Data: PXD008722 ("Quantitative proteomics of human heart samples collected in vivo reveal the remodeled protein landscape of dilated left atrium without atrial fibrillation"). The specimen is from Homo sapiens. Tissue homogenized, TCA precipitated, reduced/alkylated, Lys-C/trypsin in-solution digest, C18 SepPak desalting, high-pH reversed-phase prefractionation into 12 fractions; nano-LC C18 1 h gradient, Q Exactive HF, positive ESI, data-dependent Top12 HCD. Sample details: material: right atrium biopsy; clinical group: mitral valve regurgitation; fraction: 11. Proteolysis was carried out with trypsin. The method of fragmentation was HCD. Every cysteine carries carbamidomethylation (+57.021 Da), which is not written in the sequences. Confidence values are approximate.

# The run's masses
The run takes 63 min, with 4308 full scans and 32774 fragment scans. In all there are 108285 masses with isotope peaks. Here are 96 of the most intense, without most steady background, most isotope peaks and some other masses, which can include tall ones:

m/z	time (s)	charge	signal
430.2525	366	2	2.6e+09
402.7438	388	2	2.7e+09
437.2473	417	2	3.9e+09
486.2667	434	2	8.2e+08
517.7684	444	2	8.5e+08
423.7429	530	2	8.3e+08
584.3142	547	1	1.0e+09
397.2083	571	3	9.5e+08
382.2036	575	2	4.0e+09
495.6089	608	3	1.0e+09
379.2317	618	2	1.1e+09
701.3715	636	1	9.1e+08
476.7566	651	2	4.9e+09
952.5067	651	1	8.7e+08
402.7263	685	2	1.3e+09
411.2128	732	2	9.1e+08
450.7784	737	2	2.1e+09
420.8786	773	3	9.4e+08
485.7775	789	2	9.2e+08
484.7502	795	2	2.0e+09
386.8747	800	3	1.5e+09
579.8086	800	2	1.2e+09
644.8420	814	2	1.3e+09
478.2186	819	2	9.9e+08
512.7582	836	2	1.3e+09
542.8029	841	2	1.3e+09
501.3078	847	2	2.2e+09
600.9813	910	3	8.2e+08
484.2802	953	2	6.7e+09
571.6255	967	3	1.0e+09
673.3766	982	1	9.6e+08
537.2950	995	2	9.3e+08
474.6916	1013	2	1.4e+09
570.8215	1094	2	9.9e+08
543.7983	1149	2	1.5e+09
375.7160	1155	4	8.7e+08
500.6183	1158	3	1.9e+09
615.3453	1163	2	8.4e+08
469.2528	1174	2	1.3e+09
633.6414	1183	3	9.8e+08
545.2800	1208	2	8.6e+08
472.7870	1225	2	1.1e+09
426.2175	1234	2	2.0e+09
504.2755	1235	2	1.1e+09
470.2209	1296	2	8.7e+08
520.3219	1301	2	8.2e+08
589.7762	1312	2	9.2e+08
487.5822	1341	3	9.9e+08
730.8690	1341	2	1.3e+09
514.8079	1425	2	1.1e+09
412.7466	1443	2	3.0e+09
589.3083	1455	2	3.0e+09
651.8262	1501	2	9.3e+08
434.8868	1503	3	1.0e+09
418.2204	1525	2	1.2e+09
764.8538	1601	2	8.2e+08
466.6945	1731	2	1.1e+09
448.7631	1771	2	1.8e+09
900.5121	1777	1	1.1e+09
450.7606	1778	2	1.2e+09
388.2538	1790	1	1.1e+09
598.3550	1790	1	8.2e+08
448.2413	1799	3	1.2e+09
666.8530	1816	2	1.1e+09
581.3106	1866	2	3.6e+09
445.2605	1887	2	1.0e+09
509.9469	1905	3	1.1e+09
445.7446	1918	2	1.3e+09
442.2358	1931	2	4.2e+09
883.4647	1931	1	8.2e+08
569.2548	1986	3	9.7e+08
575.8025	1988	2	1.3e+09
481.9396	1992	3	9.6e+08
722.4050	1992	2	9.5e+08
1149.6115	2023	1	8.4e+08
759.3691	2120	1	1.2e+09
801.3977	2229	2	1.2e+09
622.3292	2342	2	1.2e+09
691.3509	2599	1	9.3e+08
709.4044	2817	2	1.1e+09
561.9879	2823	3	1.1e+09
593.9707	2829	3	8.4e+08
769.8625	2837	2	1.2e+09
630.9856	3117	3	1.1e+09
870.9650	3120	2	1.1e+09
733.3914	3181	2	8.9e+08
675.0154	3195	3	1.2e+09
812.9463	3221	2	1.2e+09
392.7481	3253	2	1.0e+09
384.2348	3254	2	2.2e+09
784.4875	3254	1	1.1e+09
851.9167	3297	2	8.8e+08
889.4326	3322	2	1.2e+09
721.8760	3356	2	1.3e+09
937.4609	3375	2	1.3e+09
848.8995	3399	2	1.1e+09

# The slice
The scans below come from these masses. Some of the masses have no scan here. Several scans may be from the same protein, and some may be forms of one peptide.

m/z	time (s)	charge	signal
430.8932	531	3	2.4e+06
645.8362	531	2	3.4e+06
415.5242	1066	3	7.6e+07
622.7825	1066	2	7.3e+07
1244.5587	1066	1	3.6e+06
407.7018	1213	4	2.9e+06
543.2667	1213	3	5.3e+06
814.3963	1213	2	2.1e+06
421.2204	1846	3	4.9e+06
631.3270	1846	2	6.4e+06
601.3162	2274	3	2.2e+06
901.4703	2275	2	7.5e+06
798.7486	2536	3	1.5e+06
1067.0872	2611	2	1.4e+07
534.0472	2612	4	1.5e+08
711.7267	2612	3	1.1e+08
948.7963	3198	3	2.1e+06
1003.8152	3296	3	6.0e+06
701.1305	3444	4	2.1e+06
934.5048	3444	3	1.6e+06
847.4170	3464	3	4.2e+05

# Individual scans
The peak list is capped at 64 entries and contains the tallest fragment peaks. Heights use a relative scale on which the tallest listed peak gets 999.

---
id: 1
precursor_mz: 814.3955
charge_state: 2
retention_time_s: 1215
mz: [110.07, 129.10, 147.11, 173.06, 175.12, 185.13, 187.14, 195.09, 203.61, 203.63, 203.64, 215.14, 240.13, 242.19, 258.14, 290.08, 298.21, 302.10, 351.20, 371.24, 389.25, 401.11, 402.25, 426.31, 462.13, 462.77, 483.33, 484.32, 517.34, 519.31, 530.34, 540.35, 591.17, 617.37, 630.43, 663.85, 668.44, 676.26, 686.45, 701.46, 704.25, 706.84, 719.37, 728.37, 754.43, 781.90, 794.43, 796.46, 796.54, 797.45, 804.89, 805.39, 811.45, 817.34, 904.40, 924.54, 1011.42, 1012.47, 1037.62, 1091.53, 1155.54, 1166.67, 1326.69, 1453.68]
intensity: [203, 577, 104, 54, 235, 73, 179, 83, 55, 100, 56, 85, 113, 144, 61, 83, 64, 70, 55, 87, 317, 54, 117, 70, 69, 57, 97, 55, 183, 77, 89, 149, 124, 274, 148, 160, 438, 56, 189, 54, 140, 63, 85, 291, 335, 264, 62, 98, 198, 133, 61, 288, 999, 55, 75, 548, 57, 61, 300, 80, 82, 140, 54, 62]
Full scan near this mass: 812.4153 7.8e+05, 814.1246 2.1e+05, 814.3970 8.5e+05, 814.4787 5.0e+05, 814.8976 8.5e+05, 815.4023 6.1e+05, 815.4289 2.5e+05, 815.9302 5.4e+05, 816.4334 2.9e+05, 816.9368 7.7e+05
Peptide call: GDECELLGHSKNIR
Reliability: very strong, 99%
Source protein: Elongation factor Tu, mitochondrial (TUFM, P49411)
Annotation: immonium H = 110.07 | b2 = 173.06 | y1 = 175.12 | int GH = 195.09 | int EC = 290.08 | b3 = 302.10 | y3 = 402.25 | b4 = 462.13 | y8^2 = 462.77 | y9^2 = 519.31 | y4 = 530.34 | b5 = 591.17 | y5 = 617.37 | y11^2 = 663.85 | a6 = 676.26 | b6 = 704.25 | y12-H2O^2 = 719.37 | y12^2 = 728.37 | y6 = 754.43 | y7-NH3 = 794.43 | p-H2O^2 = 805.39 | y7 = 811.45 | b7 = 817.34 | y8 = 924.54 | b9 = 1011.42 | y9 = 1037.62 | y10 = 1166.67 | y11 = 1326.69 | b13 = 1453.68

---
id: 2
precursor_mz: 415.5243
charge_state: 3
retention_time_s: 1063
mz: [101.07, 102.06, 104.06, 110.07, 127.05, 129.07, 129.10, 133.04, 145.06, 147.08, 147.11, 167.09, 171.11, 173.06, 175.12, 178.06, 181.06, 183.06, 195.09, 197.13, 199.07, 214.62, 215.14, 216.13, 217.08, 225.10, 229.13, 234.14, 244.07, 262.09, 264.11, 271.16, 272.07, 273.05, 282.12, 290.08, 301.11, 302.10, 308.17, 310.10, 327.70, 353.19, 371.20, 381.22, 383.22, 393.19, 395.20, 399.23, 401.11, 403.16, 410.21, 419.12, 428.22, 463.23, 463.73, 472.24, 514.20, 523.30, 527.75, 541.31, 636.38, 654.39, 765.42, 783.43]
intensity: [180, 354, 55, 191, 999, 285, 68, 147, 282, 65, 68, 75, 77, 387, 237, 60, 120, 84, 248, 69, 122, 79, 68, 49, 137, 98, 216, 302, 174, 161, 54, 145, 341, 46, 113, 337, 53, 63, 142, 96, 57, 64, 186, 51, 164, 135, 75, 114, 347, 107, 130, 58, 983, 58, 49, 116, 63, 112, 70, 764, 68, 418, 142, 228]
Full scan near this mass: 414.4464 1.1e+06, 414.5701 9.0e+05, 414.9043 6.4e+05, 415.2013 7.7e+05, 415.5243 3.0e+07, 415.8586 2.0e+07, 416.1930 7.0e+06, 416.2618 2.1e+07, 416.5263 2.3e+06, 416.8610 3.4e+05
Compared with scan 1, the neutral mass is about 383.23 Da lighter. Recurring here: scan 1's b2 and b3. Shifted by that mass: that scan's y4 to 147.11 (y1 here), y5 to 234.14 (y2 here), y6 to 371.20 (y3 here), y7 to 428.22 (y4 here), y8 to 541.31 (y5 here).
Peptide call: GDECELLGHSK
Reliability: very strong, 99%
Source protein: Elongation factor Tu, mitochondrial (TUFM, P49411)
Annotation: immonium E = 102.06 | immonium H = 110.07 | y1-H2O = 129.10 | immonium C(cam) = 133.04 | a2 = 145.06 | y1 = 147.11 | int GH-CO = 167.09 | int LG = 171.11 | b2 = 173.06 | int GH = 195.09 | y4^2 = 214.62 | y2-H2O = 216.13 | int HS = 225.10 | y2 = 234.14 | int EC-CO = 262.09 | int GHS-H2O = 264.11 | y5^2 = 271.16 | int EC-H2O = 272.07 | int GHS = 282.12 | int EC = 290.08 | b3 = 302.10 | int LGH = 308.17 | y6^2 = 327.70 | y3-H2O = 353.19 | y3 = 371.20 | y7-H2O^2 = 383.22 | int LGHS = 395.20 | int ECE-H2O = 401.11 | int CEL = 403.16 | y4-H2O = 410.21 | int ECE = 419.12 | y4 = 428.22 | y8-H2O^2 = 463.23 | y8-NH3^2 = 463.73 | y8^2 = 472.24 | y5-H2O = 523.30 | y9-H2O^2 = 527.75 | y5 = 541.31 | y6-H2O = 636.38 | y6 = 654.39 | y7-H2O = 765.42 | y7 = 783.43

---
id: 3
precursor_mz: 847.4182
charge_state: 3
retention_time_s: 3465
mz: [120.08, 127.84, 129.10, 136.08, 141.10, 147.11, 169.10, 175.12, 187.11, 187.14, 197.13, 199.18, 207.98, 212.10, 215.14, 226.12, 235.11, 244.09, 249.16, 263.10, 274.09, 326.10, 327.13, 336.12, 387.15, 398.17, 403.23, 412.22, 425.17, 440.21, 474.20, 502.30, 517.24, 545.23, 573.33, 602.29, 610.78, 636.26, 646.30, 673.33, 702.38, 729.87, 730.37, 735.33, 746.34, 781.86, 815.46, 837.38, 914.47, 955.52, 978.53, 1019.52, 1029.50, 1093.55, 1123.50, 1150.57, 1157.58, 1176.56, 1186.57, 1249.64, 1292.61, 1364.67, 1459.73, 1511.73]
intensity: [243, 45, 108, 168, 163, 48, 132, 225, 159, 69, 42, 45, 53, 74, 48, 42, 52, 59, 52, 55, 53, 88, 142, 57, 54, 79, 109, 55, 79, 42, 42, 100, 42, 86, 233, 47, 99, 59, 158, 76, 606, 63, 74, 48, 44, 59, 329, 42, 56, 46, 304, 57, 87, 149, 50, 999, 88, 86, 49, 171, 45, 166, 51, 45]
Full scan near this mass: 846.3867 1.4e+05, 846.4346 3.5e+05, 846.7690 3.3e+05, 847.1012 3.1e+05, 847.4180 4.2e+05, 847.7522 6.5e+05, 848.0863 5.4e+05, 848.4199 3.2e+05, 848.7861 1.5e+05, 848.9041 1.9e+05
Peptide call: APNDFKLQDFN[Deamidated]VGDYIEAVLDR
Reliability: very strong, 99%
Source protein: Glycogen phosphorylase, brain form (PYGB, P11216)
Annotation: immonium F = 120.08 | immonium Y = 136.08 | a2 = 141.10 | b2 = 169.10 | y1 = 175.12 | int PN = 212.10 | int DF-CO = 235.11 | int QD = 244.09 | int DF = 263.10 | int PND = 327.13 | int GDY = 336.12 | int N[Deamidated]VGD = 387.15 | b4 = 398.17 | y3 = 403.23 | int PNDF = 474.20 | y4 = 502.30 | a5 = 517.24 | b5 = 545.23 | y5 = 573.33 | b11^2 = 646.30 | b6 = 673.33 | y6 = 702.38 | b14^2 = 781.86 | y7 = 815.46 | b8 = 914.47 | y8 = 978.53 | b9 = 1029.50 | y9 = 1093.55 | y10 = 1150.57 | b10 = 1176.56 | y20^2 = 1186.57 | y11 = 1249.64 | y12 = 1364.67 | y13 = 1511.73

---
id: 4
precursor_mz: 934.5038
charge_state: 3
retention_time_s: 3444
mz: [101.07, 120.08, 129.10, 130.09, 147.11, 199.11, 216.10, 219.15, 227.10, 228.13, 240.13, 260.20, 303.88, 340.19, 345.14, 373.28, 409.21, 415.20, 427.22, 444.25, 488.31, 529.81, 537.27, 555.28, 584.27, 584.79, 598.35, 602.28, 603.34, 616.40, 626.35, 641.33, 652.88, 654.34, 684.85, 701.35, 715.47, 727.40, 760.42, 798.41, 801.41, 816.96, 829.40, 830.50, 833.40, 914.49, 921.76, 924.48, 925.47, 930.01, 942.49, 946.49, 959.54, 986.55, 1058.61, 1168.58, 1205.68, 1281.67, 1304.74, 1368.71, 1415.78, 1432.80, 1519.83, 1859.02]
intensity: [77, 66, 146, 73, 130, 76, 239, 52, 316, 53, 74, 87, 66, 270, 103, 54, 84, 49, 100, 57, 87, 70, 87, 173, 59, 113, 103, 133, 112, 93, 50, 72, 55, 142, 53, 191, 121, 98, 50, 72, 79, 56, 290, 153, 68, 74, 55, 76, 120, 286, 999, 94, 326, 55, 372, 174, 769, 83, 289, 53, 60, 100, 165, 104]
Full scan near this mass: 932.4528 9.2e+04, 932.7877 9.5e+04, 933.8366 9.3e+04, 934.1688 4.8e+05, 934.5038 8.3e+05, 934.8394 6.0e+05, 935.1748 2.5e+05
Peptide call: SQEKEVQIPELSQVFVEDVKDILK isolated at M+1
Reliability: very strong, 99%
Source protein: Dystonin (DST, Q03001)
Annotation: immonium Q = 101.07 | immonium F = 120.08 | y1-H2O = 129.10 | y1-NH3 = 130.09 | y1 = 147.11 | int PE-CO = 199.11 | b2 = 216.10 | int PE = 227.10 | int VQ = 228.13 | y2 = 260.20 | int IPE = 340.19 | b3 = 345.14 | y3 = 373.28 | b7^2 = 415.20 | int PELS = 427.22 | y4 = 488.31 | y9^2 = 529.81 | int PELSQ = 555.28 | b5-H2O = 584.27 | b10^2 = 584.79 | b5 = 602.28 | y10^2 = 603.34 | y5 = 616.40 | b11^2 = 641.33 | y11^2 = 652.88 | int PELSQV = 654.34 | b12^2 = 684.85 | b6 = 701.35 | y6 = 715.47 | y13^2 = 760.42 | b14^2 = 798.41 | a7 = 801.41 | y14^2 = 816.96 | b7 = 829.40 | y7 = 830.50 | a8 = 914.49 | b8-H2O = 924.48 | b8-NH3 = 925.47 | y16^2 = 930.01 | b8 = 942.49 | y8 = 959.54 | y17^2 = 986.55 | y9 = 1058.61 | b10 = 1168.58 | y10 = 1205.68 | b11 = 1281.67 | y11 = 1304.74 | b12 = 1368.71 | y12-NH3 = 1415.78 | y12 = 1432.80 | y13 = 1519.83 | y16 = 1859.02

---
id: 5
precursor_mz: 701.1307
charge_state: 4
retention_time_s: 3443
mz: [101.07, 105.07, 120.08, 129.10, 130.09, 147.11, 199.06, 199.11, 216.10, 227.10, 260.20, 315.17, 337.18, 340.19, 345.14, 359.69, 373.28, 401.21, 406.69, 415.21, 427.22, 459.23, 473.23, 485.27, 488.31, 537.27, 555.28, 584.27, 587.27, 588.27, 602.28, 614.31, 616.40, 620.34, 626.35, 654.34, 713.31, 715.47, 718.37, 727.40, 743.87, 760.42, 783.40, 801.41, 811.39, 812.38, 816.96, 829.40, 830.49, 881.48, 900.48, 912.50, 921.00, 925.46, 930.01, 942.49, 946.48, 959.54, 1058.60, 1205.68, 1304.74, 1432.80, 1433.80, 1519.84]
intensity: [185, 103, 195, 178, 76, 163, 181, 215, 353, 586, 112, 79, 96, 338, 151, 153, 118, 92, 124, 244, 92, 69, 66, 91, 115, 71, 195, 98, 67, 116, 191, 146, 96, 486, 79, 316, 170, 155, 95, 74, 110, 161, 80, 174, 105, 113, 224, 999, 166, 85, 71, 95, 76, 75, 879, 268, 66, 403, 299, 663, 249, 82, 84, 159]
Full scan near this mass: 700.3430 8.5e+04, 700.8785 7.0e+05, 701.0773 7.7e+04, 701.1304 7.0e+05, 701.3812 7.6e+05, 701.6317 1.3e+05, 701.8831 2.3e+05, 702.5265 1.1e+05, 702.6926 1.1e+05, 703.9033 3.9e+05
Peptide call: SQEKEVQIPELSQVFVEDVKDILK isolated at M+1
Reliability: very strong, 99%
Source protein: Dystonin (DST, Q03001)
Annotation: immonium Q = 101.07 | immonium F = 120.08 | y1-H2O = 129.10 | y1-NH3 = 130.09 | y1 = 147.11 | int PE-CO = 199.11 | b2 = 216.10 | int PE = 227.10 | y2 = 260.20 | int SQV = 315.17 | int IPE = 340.19 | b3 = 345.14 | y3 = 373.28 | b7-NH3^2 = 406.69 | b7^2 = 415.21 | int PELS = 427.22 | b4 = 473.23 | int KEVQ = 485.27 | y4 = 488.31 | int PELSQ = 555.28 | b5-H2O = 584.27 | b5 = 602.28 | y5 = 616.40 | y16^3 = 620.34 | int PELSQV = 654.34 | y6 = 715.47 | y13^2 = 760.42 | a7 = 801.41 | b7-H2O = 811.39 | b7-NH3 = 812.38 | y14^2 = 816.96 | b7 = 829.40 | y7 = 830.49 | y15^2 = 881.48 | y16-H2O^2 = 921.00 | b8-NH3 = 925.46 | y16^2 = 930.01 | b8 = 942.49 | y8 = 959.54 | y9 = 1058.60 | y10 = 1205.68 | y11 = 1304.74 | y12 = 1432.80 | y12 iso1 = 1433.80 | y13 = 1519.84

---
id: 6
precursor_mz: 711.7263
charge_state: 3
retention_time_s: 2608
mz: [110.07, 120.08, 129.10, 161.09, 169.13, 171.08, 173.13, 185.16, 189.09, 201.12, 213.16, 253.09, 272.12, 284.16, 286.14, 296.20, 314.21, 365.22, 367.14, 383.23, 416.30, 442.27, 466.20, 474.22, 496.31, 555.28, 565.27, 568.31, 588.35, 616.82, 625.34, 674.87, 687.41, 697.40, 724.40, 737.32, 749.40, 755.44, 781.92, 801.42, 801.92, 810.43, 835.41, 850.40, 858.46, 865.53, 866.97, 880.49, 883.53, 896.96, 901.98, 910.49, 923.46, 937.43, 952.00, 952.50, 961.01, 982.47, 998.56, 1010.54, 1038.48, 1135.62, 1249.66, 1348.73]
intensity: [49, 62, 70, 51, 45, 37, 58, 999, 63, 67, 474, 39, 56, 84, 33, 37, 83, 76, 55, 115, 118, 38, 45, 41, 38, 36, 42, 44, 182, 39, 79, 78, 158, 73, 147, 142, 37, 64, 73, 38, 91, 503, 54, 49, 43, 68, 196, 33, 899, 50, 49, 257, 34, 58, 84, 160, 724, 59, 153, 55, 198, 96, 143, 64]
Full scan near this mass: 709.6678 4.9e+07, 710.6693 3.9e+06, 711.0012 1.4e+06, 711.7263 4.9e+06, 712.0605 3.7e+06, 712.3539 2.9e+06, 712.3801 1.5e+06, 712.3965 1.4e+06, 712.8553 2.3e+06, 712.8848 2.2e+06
Peptide call: LVTSIGDVVNHDPVVGDRLK
Reliability: very strong, 99%
Source protein: Glycogen phosphorylase, brain form (PYGB, P11216)
Annotation: immonium H = 110.07 | y1-H2O = 129.10 | int TS-CO = 161.09 | int TS-H2O = 171.08 | int VT-CO = 173.13 | a2 = 185.16 | int TS = 189.09 | int VT = 201.12 | b2 = 213.16 | int HD = 253.09 | int GDV = 272.12 | int IGD = 286.14 | b3-H2O = 296.20 | b3 = 314.21 | int NHD = 367.14 | b4-H2O = 383.23 | y3 = 416.30 | y8^2 = 442.27 | int VNHD = 466.20 | b5-H2O = 496.31 | y5 = 588.35 | b12-H2O^2 = 616.82 | y11^2 = 625.34 | y12^2 = 674.87 | y6 = 687.41 | y13^2 = 724.40 | y14^2 = 781.92 | y15-H2O^2 = 801.42 | y15^2 = 810.43 | y16-NH3^2 = 858.46 | y8-H2O = 865.53 | y16^2 = 866.97 | y8 = 883.53 | y17-NH3^2 = 901.98 | y17^2 = 910.49 | y18-H2O^2 = 952.00 | y18-NH3^2 = 952.50 | y18^2 = 961.01 | y19^2 = 1010.54 | y11 = 1249.66 | y12 = 1348.73

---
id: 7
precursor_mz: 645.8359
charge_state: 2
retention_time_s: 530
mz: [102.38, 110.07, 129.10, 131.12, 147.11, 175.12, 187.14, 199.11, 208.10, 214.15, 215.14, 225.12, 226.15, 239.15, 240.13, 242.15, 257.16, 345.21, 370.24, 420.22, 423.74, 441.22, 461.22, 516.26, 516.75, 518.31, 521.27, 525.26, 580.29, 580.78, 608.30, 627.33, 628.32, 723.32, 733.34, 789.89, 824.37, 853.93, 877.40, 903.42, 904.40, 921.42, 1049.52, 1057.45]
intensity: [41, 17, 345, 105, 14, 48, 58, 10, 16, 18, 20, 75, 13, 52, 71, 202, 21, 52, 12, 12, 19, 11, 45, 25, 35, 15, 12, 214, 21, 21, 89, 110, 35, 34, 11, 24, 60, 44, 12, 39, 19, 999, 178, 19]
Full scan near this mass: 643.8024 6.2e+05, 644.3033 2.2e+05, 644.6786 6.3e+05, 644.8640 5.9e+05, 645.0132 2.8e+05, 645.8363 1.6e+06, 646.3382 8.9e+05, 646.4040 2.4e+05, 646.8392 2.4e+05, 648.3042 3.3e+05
Peptide call: LQKPTDSTASSR
Reliability: very strong, 99%
Source protein: Zinc finger CCCH domain-containing protein 4 (ZC3H4, Q9UPT8)
Annotation: y1 = 175.12 | int PT = 199.11 | a2 = 214.15 | b2-NH3 = 225.12 | int KP = 226.15 | b2 = 242.15 | int QK = 257.16 | b3 = 370.24 | y4 = 420.22 | y9^2 = 461.22 | y10-H2O^2 = 516.26 | y10-NH3^2 = 516.75 | y5 = 521.27 | y10^2 = 525.26 | y11-H2O^2 = 580.29 | y11-NH3^2 = 580.78 | y6 = 608.30 | y7 = 723.32 | y8 = 824.37 | y9-H2O = 903.42 | y9-NH3 = 904.40 | y9 = 921.42 | y10 = 1049.52

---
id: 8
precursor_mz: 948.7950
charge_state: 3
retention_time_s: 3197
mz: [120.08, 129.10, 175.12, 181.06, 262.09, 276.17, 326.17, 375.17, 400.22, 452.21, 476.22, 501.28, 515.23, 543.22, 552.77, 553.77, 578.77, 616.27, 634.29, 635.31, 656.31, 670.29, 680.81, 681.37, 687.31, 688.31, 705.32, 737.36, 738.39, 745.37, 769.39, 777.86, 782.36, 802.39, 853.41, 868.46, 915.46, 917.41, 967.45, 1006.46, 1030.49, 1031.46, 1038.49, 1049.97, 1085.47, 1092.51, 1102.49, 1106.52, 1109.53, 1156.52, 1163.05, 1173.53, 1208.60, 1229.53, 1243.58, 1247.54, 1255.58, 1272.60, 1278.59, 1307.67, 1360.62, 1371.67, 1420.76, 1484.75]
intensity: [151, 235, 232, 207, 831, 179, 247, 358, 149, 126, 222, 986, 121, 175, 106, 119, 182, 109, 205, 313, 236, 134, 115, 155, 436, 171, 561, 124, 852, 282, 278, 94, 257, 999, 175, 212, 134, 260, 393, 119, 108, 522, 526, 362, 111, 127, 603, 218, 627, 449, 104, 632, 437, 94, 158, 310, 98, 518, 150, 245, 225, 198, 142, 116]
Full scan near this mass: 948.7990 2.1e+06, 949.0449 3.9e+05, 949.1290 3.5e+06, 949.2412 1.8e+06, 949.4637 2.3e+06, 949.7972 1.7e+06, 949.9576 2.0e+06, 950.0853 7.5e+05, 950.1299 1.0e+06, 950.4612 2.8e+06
Peptide call: NM[Oxidation]ITGTAPLDGCILVVAANDGPM[Oxidation]PQTR
Reliability: very strong, 99%
Source protein: Elongation factor Tu, mitochondrial (TUFM, P49411)
Annotation: y1 = 175.12 | b2 = 262.09 | y2 = 276.17 | int PLD = 326.17 | b3 = 375.17 | b4 = 476.22 | y4 = 501.28 | b5-H2O = 515.23 | int PLDGC = 543.22 | b6-H2O = 616.27 | b6 = 634.29 | int PLDGCI = 656.31 | y6-CH4SO = 681.37 | b7-H2O = 687.31 | b7 = 705.32 | y7-CH4SO = 738.39 | y6 = 745.37 | y8-CH4SO = 853.41 | b9 = 915.46 | y8 = 917.41 | b10 = 1030.49 | y9 = 1031.46 | y10-NH3 = 1085.47 | y10 = 1102.49 | y11-CH4SO = 1109.53 | y11 = 1173.53 | y12-CH4SO = 1208.60 | b12-H2O = 1229.53 | b12 = 1247.54 | y12-NH3 = 1255.58 | y12 = 1272.60 | y13-CH4SO = 1307.67 | b13 = 1360.62 | y13 = 1371.67 | y14-CH4SO = 1420.76 | y14 = 1484.75

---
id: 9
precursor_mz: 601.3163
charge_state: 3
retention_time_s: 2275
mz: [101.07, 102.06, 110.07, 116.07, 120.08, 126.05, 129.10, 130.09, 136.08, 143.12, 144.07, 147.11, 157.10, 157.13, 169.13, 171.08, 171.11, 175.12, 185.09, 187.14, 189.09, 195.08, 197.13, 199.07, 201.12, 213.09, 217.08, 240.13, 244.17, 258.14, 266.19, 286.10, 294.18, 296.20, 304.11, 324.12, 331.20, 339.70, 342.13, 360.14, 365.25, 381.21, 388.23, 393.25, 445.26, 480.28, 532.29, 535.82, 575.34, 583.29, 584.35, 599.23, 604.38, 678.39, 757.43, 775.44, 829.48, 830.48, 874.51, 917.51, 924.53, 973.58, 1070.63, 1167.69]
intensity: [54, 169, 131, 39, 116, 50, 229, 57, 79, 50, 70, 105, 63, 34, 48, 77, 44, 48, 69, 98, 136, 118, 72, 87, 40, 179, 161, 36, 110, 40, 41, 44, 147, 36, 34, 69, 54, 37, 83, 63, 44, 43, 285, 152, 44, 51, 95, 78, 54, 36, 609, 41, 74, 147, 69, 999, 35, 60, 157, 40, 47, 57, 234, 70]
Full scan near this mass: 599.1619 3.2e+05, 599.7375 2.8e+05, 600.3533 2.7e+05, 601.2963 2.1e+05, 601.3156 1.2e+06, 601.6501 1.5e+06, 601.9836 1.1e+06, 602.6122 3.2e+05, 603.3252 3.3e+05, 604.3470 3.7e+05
Peptide call: [Acetyl]-TSESTSPPVVPPLHSPK
Reliability: very strong, 99%
Source protein: Cold shock domain-containing protein C2 (CSDC2, Q9Y534)
Annotation: immonium E = 102.06 | immonium H = 110.07 | a1 = 116.07 | y1-H2O = 129.10 | y1-NH3 = 130.09 | b1 = 144.07 | y1 = 147.11 | y3-H2O^2 = 157.10 | int PV-CO = 169.13 | int ST-H2O = 171.08 | int SP = 185.09 | int ST = 189.09 | int PV = 197.13 | int SE-H2O = 199.07 | b2-H2O = 213.09 | int SE = 217.08 | y2 = 244.17 | int SES-H2O = 286.10 | int PPV = 294.18 | int PVV = 296.20 | int SES = 304.11 | y3 = 331.20 | y6^2 = 339.70 | b3-H2O = 342.13 | b3 = 360.14 | int SPPV = 381.21 | y7^2 = 388.23 | int PPVV = 393.25 | int PPLH = 445.26 | int PPLHS = 532.29 | y10^2 = 535.82 | y11-H2O^2 = 575.34 | y11^2 = 584.35 | y6 = 678.39 | y7-H2O = 757.43 | y7 = 775.44 | y8 = 874.51 | y9 = 973.58 | y10 = 1070.63 | y11 = 1167.69

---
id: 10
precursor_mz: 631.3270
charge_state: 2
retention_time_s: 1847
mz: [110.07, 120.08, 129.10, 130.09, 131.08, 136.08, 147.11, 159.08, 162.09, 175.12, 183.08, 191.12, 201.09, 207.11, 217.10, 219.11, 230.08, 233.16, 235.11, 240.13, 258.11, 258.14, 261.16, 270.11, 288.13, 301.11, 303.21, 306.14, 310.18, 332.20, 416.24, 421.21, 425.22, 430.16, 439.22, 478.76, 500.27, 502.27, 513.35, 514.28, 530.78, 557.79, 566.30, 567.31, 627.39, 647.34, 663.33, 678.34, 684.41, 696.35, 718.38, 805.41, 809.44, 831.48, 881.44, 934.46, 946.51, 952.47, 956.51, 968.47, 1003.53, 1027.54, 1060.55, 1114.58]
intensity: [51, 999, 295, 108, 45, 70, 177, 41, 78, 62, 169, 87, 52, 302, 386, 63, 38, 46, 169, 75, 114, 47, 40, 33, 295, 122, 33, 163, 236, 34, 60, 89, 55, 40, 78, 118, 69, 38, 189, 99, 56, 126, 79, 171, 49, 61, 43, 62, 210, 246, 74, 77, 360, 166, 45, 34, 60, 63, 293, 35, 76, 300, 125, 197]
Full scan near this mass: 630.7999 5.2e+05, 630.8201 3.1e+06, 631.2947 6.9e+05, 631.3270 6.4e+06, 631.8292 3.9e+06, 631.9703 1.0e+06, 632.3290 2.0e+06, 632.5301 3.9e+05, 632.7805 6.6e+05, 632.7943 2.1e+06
Peptide call: FSAFLEKEYK
Reliability: very strong, 99%
Source protein: Glycogen phosphorylase, brain form (PYGB, P11216)
Annotation: immonium F = 120.08 | y1-H2O = 129.10 | y1-NH3 = 130.09 | int SA-CO = 131.08 | immonium Y = 136.08 | y1 = 147.11 | int SA = 159.08 | int AF-CO = 191.12 | a2 = 207.11 | b2-H2O = 217.10 | int AF = 219.11 | int FL-CO = 233.16 | b2 = 235.11 | int EK-H2O = 240.13 | int EK = 258.14 | int FL = 261.16 | b3-H2O = 288.13 | b3 = 306.14 | y2 = 310.18 | int AFL = 332.20 | y3-H2O = 421.21 | y3 = 439.22 | y7^2 = 478.76 | int LEKE = 500.27 | y8^2 = 514.28 | y9^2 = 557.79 | b5 = 566.30 | y4 = 567.31 | y5-H2O = 678.34 | y5 = 696.35 | y6 = 809.44 | b8-H2O = 934.46 | b8 = 952.47 | y7 = 956.51 | y8 = 1027.54 | y9 = 1114.58

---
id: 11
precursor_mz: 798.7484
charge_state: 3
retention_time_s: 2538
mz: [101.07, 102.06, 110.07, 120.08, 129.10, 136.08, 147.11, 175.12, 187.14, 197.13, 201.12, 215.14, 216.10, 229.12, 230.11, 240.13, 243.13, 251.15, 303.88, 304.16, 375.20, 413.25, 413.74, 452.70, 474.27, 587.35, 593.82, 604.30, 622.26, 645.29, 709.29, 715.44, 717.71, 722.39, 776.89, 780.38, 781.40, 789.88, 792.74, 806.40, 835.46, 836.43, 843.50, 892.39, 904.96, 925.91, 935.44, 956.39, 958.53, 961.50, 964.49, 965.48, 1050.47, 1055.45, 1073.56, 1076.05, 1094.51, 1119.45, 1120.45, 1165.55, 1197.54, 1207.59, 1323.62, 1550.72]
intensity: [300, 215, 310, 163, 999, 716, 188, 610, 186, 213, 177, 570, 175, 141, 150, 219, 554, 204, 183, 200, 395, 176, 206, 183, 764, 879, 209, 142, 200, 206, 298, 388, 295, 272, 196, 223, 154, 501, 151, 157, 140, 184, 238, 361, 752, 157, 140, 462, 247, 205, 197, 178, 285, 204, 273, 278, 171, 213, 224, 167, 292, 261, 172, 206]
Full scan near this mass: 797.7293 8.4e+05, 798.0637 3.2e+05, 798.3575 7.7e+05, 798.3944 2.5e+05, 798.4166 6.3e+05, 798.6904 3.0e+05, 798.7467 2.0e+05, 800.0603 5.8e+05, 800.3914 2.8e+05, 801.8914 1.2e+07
Peptide call: LETQLHLEQDLDDQKIVAER isolated at M+1
Reliability: very strong, 99%
Source protein: Dystonin (DST, Q03001)
Annotation: immonium Q = 101.07 | immonium E = 102.06 | immonium H = 110.07 | y1 = 175.12 | int DL-CO = 201.12 | a2 = 215.14 | int DL = 229.12 | int TQ = 230.11 | b2 = 243.13 | int LH = 251.15 | y2 = 304.16 | y3 = 375.20 | y7-H2O^2 = 413.25 | y7-NH3^2 = 413.74 | y4 = 474.27 | y5 = 587.35 | y10^2 = 593.82 | b10^2 = 604.30 | y6 = 715.44 | y18^3 = 717.71 | b6 = 722.39 | p-NH3^3 = 792.74 | b7 = 835.46 | y14^2 = 836.43 | y7 = 843.50 | y15^2 = 904.96 | y8 = 958.53 | y16^2 = 961.50 | y9 = 1073.56 | y18^2 = 1076.05 | b10 = 1207.59 | b13 = 1550.72

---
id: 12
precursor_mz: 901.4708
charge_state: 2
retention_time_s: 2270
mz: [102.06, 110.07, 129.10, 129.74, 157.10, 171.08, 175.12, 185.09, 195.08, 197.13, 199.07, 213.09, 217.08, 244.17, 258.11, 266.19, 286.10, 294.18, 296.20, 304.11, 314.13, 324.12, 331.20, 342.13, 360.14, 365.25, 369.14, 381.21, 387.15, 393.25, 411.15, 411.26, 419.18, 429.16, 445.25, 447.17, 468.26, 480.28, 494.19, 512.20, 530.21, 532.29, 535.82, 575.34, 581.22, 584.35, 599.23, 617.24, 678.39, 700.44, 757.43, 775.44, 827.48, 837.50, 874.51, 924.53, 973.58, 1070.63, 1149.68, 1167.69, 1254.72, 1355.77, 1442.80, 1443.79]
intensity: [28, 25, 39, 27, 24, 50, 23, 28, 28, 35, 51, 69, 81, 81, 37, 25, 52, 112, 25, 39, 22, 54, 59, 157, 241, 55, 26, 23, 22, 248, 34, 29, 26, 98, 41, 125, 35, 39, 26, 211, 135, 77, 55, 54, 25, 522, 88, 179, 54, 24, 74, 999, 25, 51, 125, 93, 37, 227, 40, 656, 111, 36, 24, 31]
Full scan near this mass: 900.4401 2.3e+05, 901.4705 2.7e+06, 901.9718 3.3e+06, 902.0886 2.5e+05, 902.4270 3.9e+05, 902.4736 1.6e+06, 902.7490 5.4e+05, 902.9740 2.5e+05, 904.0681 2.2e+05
Same neutral mass as scan 9, in a different charge state and at about the same time. The peaks in common include scan 9's y6, y7, y8, y9, y10, y10^2, y11 and y11^2.
Peptide call: [Acetyl]-TSESTSPPVVPPLHSPK
Reliability: very strong, 99%
Source protein: Cold shock domain-containing protein C2 (CSDC2, Q9Y534)
Annotation: immonium E = 102.06 | immonium H = 110.07 | y1-H2O = 129.10 | int SP-CO = 157.10 | int SP = 185.09 | int PV = 197.13 | int SE-H2O = 199.07 | b2-H2O = 213.09 | int SE = 217.08 | y2 = 244.17 | int SES-H2O = 286.10 | int PPV = 294.18 | int PVV = 296.20 | int SES = 304.11 | y3 = 331.20 | b3-H2O = 342.13 | b3 = 360.14 | int SPPV = 381.21 | int PPVV = 393.25 | a4 = 419.18 | b4-H2O = 429.16 | int PPLH = 445.25 | b4 = 447.17 | y4 = 468.26 | b5-H2O = 530.21 | int PPLHS = 532.29 | y10^2 = 535.82 | y11-H2O^2 = 575.34 | y11^2 = 584.35 | b6-H2O = 617.24 | y6 = 678.39 | y7-H2O = 757.43 | y7 = 775.44 | y8 = 874.51 | y9 = 973.58 | y10 = 1070.63 | y11-H2O = 1149.68 | y11 = 1167.69 | y12 = 1254.72 | y13 = 1355.77 | y14 = 1442.80 | y14 iso1 = 1443.79

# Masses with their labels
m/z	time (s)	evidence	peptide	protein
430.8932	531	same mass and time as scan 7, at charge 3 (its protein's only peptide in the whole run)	LQKPTDSTASSR	ZC3H4 (rests on one peptide)
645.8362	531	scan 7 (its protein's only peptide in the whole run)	LQKPTDSTASSR	ZC3H4 (rests on one peptide)
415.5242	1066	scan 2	GDECELLGHSK	TUFM
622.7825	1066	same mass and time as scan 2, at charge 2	GDECELLGHSK	TUFM
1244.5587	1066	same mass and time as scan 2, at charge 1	GDECELLGHSK	TUFM
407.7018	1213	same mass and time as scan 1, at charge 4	GDECELLGHSKNIR	TUFM
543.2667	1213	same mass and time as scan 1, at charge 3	GDECELLGHSKNIR	TUFM
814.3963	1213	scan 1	GDECELLGHSKNIR	TUFM
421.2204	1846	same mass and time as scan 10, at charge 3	FSAFLEKEYK	PYGB
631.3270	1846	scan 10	FSAFLEKEYK	PYGB
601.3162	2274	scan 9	[Acetyl]-TSESTSPPVVPPLHSPK	CSDC2
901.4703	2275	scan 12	[Acetyl]-TSESTSPPVVPPLHSPK	CSDC2
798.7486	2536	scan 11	LETQLHLEQDLDDQKIVAER isolated at M+1	DST
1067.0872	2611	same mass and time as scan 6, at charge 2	LVTSIGDVVNHDPVVGDRLK	PYGB
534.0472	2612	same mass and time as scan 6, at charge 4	LVTSIGDVVNHDPVVGDRLK	PYGB
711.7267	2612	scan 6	LVTSIGDVVNHDPVVGDRLK	PYGB
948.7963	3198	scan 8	NM[Oxidation]ITGTAPLDGCILVVAANDGPM[Oxidation]PQTR	TUFM
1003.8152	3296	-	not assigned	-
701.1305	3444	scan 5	SQEKEVQIPELSQVFVEDVKDILK isolated at M+1	DST
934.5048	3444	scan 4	SQEKEVQIPELSQVFVEDVKDILK isolated at M+1	DST
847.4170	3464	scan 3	APNDFKLQDFN[Deamidated]VGDYIEAVLDR	PYGB

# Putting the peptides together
- Scans 1, 2 and 8: 3 peptides of Elongation factor Tu, mitochondrial (TUFM, P49411). These scans cover residues 139-165 and 290-303 of its 455 residues.
- Scans 3, 6 and 10: 3 peptides of Glycogen phosphorylase, brain form (PYGB, P11216). These scans cover residues 249-270, 546-555 and 623-642 of its 843 residues.
- Scans 4, 5 and 11: 2 peptides of Dystonin (DST, Q03001). These scans cover residues 3126-3149 and 3622-3641 of its 7570 residues.